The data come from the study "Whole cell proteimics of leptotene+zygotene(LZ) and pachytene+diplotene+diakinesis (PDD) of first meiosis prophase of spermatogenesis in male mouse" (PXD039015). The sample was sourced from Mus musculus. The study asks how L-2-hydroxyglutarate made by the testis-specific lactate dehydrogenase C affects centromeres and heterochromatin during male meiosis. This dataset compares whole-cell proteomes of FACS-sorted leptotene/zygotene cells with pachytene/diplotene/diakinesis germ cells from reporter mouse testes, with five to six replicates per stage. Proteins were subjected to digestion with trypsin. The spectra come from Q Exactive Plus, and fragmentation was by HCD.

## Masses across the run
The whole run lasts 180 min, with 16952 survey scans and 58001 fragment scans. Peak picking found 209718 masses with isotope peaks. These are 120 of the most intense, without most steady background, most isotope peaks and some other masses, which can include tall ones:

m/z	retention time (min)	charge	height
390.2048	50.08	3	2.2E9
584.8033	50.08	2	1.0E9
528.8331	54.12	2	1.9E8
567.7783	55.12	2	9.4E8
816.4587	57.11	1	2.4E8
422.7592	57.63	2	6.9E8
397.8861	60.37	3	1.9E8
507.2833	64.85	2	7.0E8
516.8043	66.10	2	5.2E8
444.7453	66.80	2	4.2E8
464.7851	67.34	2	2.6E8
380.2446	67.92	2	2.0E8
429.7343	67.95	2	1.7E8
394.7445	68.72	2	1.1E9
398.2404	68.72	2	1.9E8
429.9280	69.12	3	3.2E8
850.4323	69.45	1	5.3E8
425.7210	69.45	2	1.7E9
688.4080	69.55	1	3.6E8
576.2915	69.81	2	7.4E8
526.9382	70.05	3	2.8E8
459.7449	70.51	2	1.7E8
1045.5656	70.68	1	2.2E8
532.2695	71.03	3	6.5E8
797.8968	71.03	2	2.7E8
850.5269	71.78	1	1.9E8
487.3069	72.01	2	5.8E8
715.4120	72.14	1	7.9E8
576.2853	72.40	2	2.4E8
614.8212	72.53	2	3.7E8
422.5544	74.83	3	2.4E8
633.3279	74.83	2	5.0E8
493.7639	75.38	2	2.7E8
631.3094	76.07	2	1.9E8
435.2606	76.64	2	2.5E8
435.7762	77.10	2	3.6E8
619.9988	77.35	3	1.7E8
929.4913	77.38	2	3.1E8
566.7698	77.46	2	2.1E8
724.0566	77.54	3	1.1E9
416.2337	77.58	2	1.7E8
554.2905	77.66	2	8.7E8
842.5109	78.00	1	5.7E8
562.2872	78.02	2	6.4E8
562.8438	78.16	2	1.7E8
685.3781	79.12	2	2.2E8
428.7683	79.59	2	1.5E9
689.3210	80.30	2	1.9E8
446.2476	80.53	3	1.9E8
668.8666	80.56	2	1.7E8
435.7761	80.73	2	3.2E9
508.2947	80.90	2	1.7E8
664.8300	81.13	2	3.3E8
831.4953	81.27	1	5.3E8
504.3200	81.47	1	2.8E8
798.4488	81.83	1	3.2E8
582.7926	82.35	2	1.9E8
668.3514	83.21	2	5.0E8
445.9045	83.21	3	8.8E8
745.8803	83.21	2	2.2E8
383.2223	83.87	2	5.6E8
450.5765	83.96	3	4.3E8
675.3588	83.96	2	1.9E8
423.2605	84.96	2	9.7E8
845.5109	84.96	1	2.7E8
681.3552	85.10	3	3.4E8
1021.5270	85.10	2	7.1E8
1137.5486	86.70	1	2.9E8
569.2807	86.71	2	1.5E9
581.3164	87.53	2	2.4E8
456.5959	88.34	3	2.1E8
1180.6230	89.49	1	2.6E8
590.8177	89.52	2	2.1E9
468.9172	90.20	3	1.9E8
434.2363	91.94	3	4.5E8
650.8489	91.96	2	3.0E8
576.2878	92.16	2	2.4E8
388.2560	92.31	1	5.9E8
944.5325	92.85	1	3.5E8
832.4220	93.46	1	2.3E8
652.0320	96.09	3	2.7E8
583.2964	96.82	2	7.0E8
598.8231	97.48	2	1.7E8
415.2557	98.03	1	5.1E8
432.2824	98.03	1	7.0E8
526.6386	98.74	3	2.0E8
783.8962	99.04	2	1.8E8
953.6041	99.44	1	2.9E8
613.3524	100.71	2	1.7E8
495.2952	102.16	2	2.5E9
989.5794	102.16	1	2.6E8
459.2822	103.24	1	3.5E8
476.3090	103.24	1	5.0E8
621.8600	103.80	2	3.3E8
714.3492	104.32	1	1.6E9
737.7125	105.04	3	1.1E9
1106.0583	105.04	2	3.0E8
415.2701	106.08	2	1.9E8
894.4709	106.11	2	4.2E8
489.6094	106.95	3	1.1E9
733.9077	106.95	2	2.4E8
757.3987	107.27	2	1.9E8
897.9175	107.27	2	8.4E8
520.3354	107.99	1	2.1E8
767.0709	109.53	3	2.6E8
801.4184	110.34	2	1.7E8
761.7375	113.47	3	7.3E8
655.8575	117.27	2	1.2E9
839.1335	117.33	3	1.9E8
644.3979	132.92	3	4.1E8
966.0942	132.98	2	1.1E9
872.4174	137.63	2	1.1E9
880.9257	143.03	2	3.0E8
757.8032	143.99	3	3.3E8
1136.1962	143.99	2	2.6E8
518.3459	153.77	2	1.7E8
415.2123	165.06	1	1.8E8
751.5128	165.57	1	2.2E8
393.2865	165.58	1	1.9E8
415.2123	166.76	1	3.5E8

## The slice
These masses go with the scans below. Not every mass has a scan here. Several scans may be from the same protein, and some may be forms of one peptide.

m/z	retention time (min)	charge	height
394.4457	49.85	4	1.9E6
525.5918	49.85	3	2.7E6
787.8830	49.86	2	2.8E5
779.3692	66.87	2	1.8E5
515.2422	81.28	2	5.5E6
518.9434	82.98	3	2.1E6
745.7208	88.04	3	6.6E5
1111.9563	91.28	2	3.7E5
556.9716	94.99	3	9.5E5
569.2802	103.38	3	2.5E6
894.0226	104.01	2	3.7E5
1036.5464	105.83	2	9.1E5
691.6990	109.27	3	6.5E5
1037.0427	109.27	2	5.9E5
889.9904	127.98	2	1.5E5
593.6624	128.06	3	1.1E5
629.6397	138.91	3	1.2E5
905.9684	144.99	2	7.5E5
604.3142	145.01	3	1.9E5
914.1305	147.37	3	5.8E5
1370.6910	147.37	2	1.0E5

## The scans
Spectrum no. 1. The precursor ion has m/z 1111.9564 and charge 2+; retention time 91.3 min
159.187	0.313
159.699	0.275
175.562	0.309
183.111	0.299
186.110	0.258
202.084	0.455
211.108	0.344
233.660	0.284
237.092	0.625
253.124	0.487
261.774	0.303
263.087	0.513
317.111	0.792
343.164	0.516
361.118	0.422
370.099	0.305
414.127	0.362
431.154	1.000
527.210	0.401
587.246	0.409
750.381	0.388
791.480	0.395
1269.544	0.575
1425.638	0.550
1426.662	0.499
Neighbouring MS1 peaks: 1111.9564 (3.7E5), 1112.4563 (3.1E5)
Likeliest peptide: EVNDSMKNSTYGVNSNDMMS (prob. 60%)
Source protein: Exportin-7 (Xpo7, Q9EPK7), if the peptide is right
Annotation: NSND internal 431.154 | NDS internal 317.111 | y2 237.092 | b11 1269.544 | b13 1425.638 | b3 343.164 | NDM internal 361.118 | b5-H2O 527.210 | b2-H2O 211.108

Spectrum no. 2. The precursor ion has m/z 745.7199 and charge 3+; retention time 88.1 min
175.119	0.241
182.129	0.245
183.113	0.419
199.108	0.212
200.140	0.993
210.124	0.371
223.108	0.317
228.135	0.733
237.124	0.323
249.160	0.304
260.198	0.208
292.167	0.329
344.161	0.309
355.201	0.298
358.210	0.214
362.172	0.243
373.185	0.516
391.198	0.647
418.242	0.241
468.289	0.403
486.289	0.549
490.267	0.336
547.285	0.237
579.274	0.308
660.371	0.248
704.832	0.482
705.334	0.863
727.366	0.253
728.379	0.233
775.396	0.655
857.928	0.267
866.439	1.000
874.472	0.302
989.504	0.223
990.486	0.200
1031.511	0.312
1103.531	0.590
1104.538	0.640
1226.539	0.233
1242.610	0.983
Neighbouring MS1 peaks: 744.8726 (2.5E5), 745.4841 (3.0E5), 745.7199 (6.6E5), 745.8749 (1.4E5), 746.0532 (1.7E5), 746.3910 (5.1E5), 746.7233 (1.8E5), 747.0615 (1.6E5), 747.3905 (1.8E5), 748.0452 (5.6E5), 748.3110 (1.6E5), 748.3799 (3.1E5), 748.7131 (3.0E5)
Likeliest peptide: QVYIPTYKPNPNQISSSNGK (prob. 90%)
Source protein: Metastasis-associated protein MTA3 (Mta3, Q924K8)
Annotation: y16 2+ 866.439 | a2 200.140 | y12 1242.610 | b2 228.135 | b3 391.198 | b3-H2O 373.185 | b2-H2O 210.124 | PTYK internal 490.267 | y10 1031.511 | PTY-H2O internal 344.161 | y6 579.274 | y16-NH3 2+ 857.928 | PTY internal 362.172
Another precursor seems to contribute: AGTGVDNVDLEAATR (2+, m/z 744.87): y1 175.119 | y4 418.242 | y5 547.285 | y6 660.371 | y7 775.396 | y10 1103.531

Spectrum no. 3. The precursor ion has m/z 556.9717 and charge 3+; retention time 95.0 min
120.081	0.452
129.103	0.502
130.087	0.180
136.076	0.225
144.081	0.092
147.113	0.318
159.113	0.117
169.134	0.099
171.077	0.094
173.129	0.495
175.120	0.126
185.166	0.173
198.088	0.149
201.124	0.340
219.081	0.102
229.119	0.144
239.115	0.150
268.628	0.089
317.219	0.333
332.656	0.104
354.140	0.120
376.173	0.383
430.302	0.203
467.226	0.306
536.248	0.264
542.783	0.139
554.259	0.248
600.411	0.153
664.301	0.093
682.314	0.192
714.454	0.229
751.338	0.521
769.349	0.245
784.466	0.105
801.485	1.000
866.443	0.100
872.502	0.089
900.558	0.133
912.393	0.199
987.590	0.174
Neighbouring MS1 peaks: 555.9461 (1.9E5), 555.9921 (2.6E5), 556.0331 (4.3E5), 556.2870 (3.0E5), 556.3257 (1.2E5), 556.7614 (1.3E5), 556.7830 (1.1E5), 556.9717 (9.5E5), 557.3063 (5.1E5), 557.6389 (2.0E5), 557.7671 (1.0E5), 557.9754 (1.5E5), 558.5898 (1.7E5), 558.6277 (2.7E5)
Likeliest peptide: HTDISQSVSNGLIGIK (prob. 99%)
Source protein: Anaphase-promoting complex subunit 4 (Anapc4, Q91W96)
Annotation: y8 801.485 | b7-H2O 751.338 | y1-H2O 129.103 | IS-CO internal 173.129 | b7-H2O 2+ 376.173 | IS internal 201.124 | y3 317.219 | y1 147.113 | b4 467.226 | b5-H2O 536.248 | b5 554.259 | b7 769.349 | y7 714.454 | y4 430.302 | b6 682.314 | y1-NH3 130.087 | y10 987.590 | y6 600.411 | b2 239.115 | DI internal 229.119 | y9 900.558 | b3 354.140 | y3 2+ 159.113 | y8-NH3 784.466 | b6-H2O 2+ 332.656 | b6-H2O 664.301 | b5-H2O 2+ 268.628

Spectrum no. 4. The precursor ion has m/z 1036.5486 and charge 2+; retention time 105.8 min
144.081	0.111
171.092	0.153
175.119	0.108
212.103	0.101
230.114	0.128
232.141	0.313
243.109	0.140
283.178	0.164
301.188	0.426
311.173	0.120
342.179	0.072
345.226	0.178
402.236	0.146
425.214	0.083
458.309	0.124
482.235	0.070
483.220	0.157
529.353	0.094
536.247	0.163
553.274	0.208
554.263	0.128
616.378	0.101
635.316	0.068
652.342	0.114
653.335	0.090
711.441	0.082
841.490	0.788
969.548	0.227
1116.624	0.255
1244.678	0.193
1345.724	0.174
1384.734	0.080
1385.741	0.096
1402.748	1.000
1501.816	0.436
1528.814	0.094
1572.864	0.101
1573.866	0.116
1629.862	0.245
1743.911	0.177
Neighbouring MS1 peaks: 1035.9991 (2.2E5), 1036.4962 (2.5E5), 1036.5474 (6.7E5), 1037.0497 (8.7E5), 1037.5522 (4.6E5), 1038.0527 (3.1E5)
Likeliest peptide: AGTVNGAVGTQFQPQSALLGR (prob. 99%)
Source protein: Metastasis-associated protein MTA3 (Mta3, Q924K8)
Annotation: y13 1402.748 | y8 841.490 | y14 1501.816 | y2 232.141 | y10 1116.624 | y16 1629.862 | y9 969.548 | b7-H2O 553.274 | y11 1244.678 | y3 345.226 | y17 1743.911 | y12 1345.724 | b6-NH3 483.220 | NGA internal 243.109 | b7-NH3 554.263 | b3 230.114 | y4 458.309 | b4-H2O 311.173 | y15 M+1 1573.866 | b8-H2O 652.342 | y1 175.119 | y6 616.378 | y15 1572.864 | b3-H2O 212.103 | y13-H2O M+1 1385.741 | b5-H2O 425.214 | y13-H2O 1384.734 | VNGA internal 342.179 | b6-H2O 482.235

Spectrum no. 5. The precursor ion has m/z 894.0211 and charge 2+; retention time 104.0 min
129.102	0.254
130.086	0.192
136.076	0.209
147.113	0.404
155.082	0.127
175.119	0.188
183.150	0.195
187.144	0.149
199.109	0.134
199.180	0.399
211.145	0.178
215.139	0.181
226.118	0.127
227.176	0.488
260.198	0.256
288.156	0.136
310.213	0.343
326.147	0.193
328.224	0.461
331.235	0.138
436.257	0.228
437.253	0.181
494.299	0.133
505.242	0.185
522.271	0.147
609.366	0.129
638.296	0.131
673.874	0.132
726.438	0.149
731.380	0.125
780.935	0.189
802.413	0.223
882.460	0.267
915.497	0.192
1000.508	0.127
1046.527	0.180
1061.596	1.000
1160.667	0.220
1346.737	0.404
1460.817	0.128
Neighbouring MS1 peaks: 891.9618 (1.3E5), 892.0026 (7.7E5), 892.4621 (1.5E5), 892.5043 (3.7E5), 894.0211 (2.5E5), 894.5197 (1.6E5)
Likeliest peptide: ILTLGEVPKDQVYALK (prob. 99%)
Source protein: Exportin-7 (Xpo7, Q9EPK7)
Annotation: y9 1061.596 | b2 227.176 | b3 328.224 | y1 147.113 | y12 1346.737 | a2 199.180 | b3-H2O 310.213 | y2 260.198 | y1-H2O 129.102 | y10 1160.667 | imm Y 136.076 | y1-NH3 130.086 | y14 2+ 780.935 | LT internal 215.139 | b7 726.438 | LT-CO internal 187.144 | y3 331.235 | y4 494.299 | y12 2+ 673.874 | b6-H2O 609.366

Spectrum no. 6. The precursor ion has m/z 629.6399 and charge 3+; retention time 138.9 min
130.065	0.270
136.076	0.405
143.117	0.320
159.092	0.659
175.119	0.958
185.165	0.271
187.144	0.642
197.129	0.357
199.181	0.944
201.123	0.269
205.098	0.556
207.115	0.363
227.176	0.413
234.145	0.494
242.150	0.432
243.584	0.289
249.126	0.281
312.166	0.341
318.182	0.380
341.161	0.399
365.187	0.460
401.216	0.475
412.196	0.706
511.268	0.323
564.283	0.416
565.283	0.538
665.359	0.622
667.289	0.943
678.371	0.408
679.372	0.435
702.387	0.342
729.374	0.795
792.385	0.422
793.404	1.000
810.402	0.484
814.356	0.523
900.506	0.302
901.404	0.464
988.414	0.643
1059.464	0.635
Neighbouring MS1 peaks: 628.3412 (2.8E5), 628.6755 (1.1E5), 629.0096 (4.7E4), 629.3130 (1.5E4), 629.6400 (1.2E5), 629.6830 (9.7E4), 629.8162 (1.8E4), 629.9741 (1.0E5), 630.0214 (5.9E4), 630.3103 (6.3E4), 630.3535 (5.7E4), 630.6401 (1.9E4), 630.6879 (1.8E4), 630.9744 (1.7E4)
Likeliest peptide: FGLPGWAVASSFGNMMSK (prob. 99%)
Source protein: Pantothenate kinase 2, mitochondrial (Pank2, Q7M753)
Annotation: y6 667.289 | b7 729.374 | PGWA internal 412.196 | imm W 159.092 | y9 988.414 | y10 1059.464 | b2 205.098 | y7 814.356 | y2 234.145 | y8 901.404 | y3 365.187 | AVA internal 242.150 | PGW internal 341.161 | b3 318.182 | PGWAV internal 511.268

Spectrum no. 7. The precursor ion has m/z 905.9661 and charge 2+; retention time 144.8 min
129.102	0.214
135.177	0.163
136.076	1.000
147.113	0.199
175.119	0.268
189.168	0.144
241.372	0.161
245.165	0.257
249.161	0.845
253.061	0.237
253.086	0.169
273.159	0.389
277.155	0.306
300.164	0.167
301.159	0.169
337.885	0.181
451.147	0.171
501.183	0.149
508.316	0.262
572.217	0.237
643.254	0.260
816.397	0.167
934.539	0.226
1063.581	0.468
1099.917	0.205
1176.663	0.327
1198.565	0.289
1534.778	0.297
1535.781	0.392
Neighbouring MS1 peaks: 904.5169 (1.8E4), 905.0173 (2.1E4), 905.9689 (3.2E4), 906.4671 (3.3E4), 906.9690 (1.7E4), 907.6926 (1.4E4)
Likeliest peptide: LYGDDALENALQTFIK (prob. 90%)
Source protein: Exportin-7 (Xpo7, Q9EPK7)
Annotation: imm Y 136.076 | a2 249.161 | y9 1063.581 | y14 M+1 1535.781 | y10 1176.663 | b2 277.155 | y14 1534.778 | y4 508.316 | y8 934.539 | y1-H2O 129.102 | y1 147.113 | YGDD internal 451.147

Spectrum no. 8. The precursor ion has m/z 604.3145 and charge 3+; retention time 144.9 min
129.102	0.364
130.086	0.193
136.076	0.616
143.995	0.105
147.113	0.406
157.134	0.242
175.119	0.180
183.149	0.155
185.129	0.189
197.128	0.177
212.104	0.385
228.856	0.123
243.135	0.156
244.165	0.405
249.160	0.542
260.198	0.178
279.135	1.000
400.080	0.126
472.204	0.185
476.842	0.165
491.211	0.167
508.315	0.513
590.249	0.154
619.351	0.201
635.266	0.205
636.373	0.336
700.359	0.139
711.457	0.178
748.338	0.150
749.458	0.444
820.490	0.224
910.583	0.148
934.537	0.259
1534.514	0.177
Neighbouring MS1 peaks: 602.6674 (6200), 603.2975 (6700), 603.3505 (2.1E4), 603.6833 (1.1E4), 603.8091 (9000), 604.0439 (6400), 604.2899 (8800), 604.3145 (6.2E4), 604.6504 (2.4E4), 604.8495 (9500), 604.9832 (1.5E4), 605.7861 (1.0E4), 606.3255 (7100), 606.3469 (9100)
Same neutral mass as scan 7, at another charge and at about the same time. The peaks in common include scan 7's y1, y4 and y8.
Likeliest peptide: LYGDDALENALQTFIK (prob. 99%)
Source protein: Exportin-7 (Xpo7, Q9EPK7)
Annotation: imm Y 136.076 | a2 249.160 | y4 508.315 | y6 749.458 | y1 147.113 | y1-H2O 129.102 | y5 636.373 | y8 934.537 | AL-CO internal 157.134 | y7 820.490 | b6 635.266 | y5-NH3 619.351 | y1-NH3 130.086 | AL internal 185.129 | y2 260.198 | LE internal 243.135

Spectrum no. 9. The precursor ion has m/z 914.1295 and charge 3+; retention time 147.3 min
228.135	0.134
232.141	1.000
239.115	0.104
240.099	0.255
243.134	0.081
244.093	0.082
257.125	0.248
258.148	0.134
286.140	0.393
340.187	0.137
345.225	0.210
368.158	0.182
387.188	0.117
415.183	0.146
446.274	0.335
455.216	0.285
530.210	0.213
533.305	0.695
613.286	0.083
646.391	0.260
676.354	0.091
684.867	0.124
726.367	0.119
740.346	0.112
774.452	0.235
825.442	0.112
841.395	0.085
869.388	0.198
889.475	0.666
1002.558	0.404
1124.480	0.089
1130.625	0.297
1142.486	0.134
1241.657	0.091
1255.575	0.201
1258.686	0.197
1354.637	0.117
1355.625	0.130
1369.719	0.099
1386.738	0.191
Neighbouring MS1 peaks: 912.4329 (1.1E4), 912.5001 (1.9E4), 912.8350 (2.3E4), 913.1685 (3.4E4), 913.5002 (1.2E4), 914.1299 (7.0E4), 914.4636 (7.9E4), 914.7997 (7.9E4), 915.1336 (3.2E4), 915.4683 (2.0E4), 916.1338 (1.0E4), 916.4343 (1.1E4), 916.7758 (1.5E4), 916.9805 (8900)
Likeliest peptide: DGLEDPLEDTGLVQQQLDQLSTIGR (prob. 99%)
Source protein: Exportin-7 (Xpo7, Q9EPK7)
Annotation: y2 232.141 | y5 533.305 | y8 889.475 | y9 1002.558 | b3 286.140 | y4 446.274 | y10 1130.625 | LEDP internal 455.216 | y6 646.391 | QQ internal 257.125 | y7 774.452 | b5 530.210 | y3 345.225 | b12 1255.575 | b8 869.388 | y11 1258.686 | y12 1386.738 | b4 415.183 | PLE internal 340.187 | VQ internal 228.135 | b11 1142.486 | a3 258.148 | y12-H2O 2+ 684.867 | b13 1354.637 | a4 387.188 | b7 740.346 | y12-NH3 1369.719 | y11-NH3 1241.657 | b11-H2O 1124.480 | a8 841.395 | PLEDTG internal 613.286 | DQ internal 244.093 | LE internal 243.134

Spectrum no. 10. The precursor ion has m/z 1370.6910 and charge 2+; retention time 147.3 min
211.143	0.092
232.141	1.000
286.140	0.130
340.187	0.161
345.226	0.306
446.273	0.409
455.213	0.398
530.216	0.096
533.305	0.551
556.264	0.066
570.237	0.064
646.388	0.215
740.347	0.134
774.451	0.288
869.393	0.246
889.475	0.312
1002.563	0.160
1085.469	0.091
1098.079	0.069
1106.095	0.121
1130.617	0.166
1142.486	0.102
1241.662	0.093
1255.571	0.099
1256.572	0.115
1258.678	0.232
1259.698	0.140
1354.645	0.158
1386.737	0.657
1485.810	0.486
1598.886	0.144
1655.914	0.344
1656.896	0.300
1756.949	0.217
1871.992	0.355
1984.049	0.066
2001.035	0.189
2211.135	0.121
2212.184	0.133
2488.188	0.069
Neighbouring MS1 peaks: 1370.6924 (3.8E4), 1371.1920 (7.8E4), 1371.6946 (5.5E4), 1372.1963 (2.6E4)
Same neutral mass as scan 9, at another charge and at about the same time. Recurring here: scan 9's y5, y6, y7, y8, y9, y10, y11 and y12.
Likeliest peptide: DGLEDPLEDTGLVQQQLDQLSTIGR (prob. 99%)
Source protein: Exportin-7 (Xpo7, Q9EPK7)
Annotation: y2 232.141 | y12 1386.737 | y5 533.305 | y13 1485.810 | y4 446.273 | LEDP internal 455.213 | y17 1871.992 | y15 1655.914 | y8 889.475 | y3 345.226 | y7 774.451 | b8 869.393 | y11 1258.678 | y16 1756.949 | y6 646.388 | y18 2001.035 | y10 1130.617 | PLE internal 340.187 | y9 1002.563 | b13 1354.645 | y14 1598.886 | b7 740.347 | b3 286.140 | y20 2+ 1106.095 | b12 M+1 1256.572 | b11 1142.486 | b12 1255.571 | b5 530.216 | y11-NH3 1241.662 | PL internal 211.143 | b10 1085.469 | PLEDT internal 556.264

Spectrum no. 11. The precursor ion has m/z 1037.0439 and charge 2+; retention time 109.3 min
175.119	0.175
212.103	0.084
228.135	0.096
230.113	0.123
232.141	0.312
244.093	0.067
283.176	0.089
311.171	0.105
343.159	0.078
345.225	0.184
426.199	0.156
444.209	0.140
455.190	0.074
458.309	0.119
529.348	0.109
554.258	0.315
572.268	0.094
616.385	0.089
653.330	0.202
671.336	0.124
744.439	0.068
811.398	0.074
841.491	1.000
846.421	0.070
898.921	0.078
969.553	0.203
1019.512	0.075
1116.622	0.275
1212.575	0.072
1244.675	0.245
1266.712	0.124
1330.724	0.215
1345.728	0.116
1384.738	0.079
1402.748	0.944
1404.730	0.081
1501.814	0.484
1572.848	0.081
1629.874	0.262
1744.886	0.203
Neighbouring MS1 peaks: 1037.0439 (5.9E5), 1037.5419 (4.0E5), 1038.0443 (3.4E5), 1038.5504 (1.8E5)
Relative to scan 4, this peptide measures about 0.99 Da heavier. Shared peaks include that scan's y9, y10, y11, y12, y13, y14, y15 and y16. Shifted by that mass: that scan's y17 to 1744.886.
Likeliest peptide: AGTVN[+0.9840]GAVGTQFQPQSALLGR (prob. 99%)
Source protein: Metastasis-associated protein MTA3 (Mta3, Q924K8)
Annotation: y8 841.491 | y13 1402.748 | y14 1501.814 | b7-H2O 554.258 | y2 232.141 | y10 1116.622 | y16 1629.874 | y11 1244.675 | y9 969.553 | y17 1744.886 | b8-H2O 653.330 | y3 345.225 | y1 175.119 | b5-H2O 426.199 | b5 444.209 | b8 671.336 | b3 230.113 | y4 458.309 | y12 1345.728 | y5 529.348 | b4-H2O 311.171 | GAV internal 228.135 | b7 572.268 | b3-H2O 212.103 | y15 1572.848 | y13-H2O 1384.738 | VN[+0.9840]GA internal 343.159 | b10-H2O 811.398 | y7 744.439 | N[+0.9840]GA internal 244.093

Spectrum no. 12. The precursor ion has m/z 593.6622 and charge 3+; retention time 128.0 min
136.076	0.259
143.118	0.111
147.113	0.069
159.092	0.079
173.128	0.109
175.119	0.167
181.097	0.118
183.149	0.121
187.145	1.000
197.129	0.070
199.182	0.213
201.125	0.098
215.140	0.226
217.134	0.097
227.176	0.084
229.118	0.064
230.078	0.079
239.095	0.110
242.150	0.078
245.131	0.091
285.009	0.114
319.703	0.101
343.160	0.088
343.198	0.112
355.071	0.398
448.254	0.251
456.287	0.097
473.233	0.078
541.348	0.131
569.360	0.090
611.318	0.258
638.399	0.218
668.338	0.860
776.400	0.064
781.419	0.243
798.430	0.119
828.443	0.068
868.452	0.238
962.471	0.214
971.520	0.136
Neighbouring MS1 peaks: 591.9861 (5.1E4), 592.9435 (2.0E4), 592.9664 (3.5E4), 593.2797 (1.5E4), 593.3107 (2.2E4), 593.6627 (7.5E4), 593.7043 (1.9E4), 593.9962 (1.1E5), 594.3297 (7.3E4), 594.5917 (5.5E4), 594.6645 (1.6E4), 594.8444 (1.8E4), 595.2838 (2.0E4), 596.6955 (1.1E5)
Likeliest peptide: TLQLLNDLSIGYSSVR (prob. 99%)
Source protein: Exportin-7 (Xpo7, Q9EPK7)
Annotation: a2 187.145 | y6 668.338 | imm Y 136.076 | y5 611.318 | y4 448.254 | y7 781.419 | y8 868.452 | b2 215.140 | LL-CO internal 199.182 | y1 175.119 | b7 798.430 | b3 343.198 | LS-CO internal 173.128 | LS internal 201.125 | b4 456.287 | b5 569.360 | LND internal 343.160 | LL internal 227.176 | ND internal 230.078 | LQ internal 242.150 | b2-H2O 197.129 | DL internal 229.118

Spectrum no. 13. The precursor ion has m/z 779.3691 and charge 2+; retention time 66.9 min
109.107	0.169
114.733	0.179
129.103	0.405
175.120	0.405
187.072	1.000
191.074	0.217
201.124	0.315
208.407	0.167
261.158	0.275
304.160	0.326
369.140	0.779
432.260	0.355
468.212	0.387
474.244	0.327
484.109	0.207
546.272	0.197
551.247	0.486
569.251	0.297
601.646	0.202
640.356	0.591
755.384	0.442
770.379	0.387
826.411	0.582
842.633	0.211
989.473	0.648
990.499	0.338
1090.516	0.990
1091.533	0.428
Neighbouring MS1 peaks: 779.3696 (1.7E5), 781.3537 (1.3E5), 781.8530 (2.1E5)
Likeliest peptide: [-17.0265]-QAGEVTYADAHKER (prob. 99%)
Source protein: Serine/arginine-rich splicing factor 6 (Srsf6, Q3TWW8)
Annotation: GE internal 187.072 | y9 1090.516 | b4 369.140 | y8 989.473 | y5 640.356 | y7 826.411 | b6-H2O 551.247 | y6 755.384 | y1 175.120 | b5 468.212 | y3 432.260 | y2 304.160 | VT internal 201.124 | b6 569.251

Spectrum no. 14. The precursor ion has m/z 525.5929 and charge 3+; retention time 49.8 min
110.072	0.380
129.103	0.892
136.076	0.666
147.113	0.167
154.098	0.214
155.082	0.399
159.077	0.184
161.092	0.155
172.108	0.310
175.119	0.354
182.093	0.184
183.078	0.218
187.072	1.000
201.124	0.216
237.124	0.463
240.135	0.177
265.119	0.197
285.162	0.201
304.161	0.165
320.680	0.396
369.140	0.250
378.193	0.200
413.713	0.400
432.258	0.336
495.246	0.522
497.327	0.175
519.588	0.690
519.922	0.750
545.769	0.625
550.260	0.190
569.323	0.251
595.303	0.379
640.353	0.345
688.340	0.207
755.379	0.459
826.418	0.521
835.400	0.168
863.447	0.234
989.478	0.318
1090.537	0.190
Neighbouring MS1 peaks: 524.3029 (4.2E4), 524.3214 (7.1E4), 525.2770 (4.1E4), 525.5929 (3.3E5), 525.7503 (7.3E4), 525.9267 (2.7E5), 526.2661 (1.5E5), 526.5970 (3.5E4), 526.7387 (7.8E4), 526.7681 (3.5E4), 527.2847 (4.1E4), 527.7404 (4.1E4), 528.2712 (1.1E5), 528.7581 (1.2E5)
Against scan 13, the neutral mass is about 17.03 Da heavier. Shared peaks include that scan's y1, y2, y3, y5, y6, y7, y8 and y9.
Likeliest peptide: QAGEVTYADAHKER (prob. 99%)
Source protein: Serine/arginine-rich splicing factor 6 (Srsf6, Q3TWW8)
Annotation: GE internal 187.072 | p-NH3 3+ 519.922 | p-H2O 3+ 519.588 | imm Y 136.076 | y9 2+ 545.769 | y8 2+ 495.246 | y7 826.418 | TY-CO internal 237.124 | y6 755.379 | y7 2+ 413.713 | y5 2+ 320.680 | imm H 110.072 | y10 2+ 595.303 | y1 175.119 | y5 640.353 | y3 432.258 | y8 989.478 | a2 172.108 | y4 569.323 | b4-NH3 369.140 | b2-NH3 183.078 | VT internal 201.124 | y12 2+ 688.340 | y4 2+ 285.162 | y6 2+ 378.193 | TY internal 265.119 | y9 1090.537 | b2-H2O 182.093 | GE-CO internal 159.077 | y2 304.161

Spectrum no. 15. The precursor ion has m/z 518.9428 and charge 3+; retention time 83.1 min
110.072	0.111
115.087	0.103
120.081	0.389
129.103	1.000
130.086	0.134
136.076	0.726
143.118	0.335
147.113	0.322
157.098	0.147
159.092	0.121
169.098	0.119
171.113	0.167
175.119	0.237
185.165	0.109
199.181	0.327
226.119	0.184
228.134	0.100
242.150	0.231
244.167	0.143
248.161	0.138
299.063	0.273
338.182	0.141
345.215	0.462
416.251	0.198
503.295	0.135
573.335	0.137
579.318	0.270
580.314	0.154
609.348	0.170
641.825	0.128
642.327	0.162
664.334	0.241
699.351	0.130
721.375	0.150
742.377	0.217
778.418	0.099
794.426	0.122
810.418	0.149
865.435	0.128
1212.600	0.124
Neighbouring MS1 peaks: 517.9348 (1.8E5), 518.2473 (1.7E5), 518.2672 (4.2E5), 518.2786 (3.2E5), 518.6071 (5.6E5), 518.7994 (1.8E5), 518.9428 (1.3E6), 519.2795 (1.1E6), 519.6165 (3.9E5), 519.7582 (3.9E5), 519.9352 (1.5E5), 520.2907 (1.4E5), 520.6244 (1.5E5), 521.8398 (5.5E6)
Likeliest peptide: VNKPMELYYAPTK selected as M+1 (prob. 90%)
Annotation: y1-H2O 129.103 | imm Y 136.076 | y3 345.215 | y1 147.113 | y5 579.318 | y6 742.377 | y4 416.251 | y2 248.161 | y1-NH3 130.086 | b6 699.351 | y10 1212.600 | b7-H2O 794.426

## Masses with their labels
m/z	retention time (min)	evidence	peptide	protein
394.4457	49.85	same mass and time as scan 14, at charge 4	QAGEVTYADAHKER	Srsf6
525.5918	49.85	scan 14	QAGEVTYADAHKER	Srsf6
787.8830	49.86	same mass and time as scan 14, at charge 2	QAGEVTYADAHKER	Srsf6
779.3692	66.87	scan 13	[-17.0265]-QAGEVTYADAHKER	Srsf6
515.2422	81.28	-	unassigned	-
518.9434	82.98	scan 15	VNKPMELYYAPTK selected as M+1	-
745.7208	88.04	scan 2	QVYIPTYKPNPNQISSSNGK	Mta3
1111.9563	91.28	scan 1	EVNDSMKNSTYGVNSNDMMS (uncertain)	Xpo7, if the peptide is right
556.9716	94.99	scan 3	HTDISQSVSNGLIGIK	Anapc4
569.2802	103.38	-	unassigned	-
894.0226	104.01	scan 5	ILTLGEVPKDQVYALK	Xpo7
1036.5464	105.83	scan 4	AGTVNGAVGTQFQPQSALLGR	Mta3
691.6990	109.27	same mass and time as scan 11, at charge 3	AGTVN[+0.9840]GAVGTQFQPQSALLGR	Mta3
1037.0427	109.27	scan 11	AGTVN[+0.9840]GAVGTQFQPQSALLGR	Mta3
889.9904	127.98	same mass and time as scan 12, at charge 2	TLQLLNDLSIGYSSVR	Xpo7
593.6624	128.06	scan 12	TLQLLNDLSIGYSSVR	Xpo7
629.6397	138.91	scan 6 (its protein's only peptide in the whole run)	FGLPGWAVASSFGNMMSK	Pank2 (rests on one peptide)
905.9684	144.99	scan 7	LYGDDALENALQTFIK	Xpo7
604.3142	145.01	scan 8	LYGDDALENALQTFIK	Xpo7
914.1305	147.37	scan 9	DGLEDPLEDTGLVQQQLDQLSTIGR	Xpo7
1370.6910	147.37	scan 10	DGLEDPLEDTGLVQQQLDQLSTIGR	Xpo7

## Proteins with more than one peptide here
- Scans 2, 4 and 11: 2 peptides of Metastasis-associated protein MTA3 (Mta3, Q924K8). These scans cover residues 335-375 of its 591 residues.
- Scans 5, 7, 8, 9, 10 and 12: 4 peptides of Exportin-7 (Xpo7, Q9EPK7). These scans cover residues 427-451, 613-628, 813-828 and 855-870 of its 1087 residues. Scan 1 may belong here too.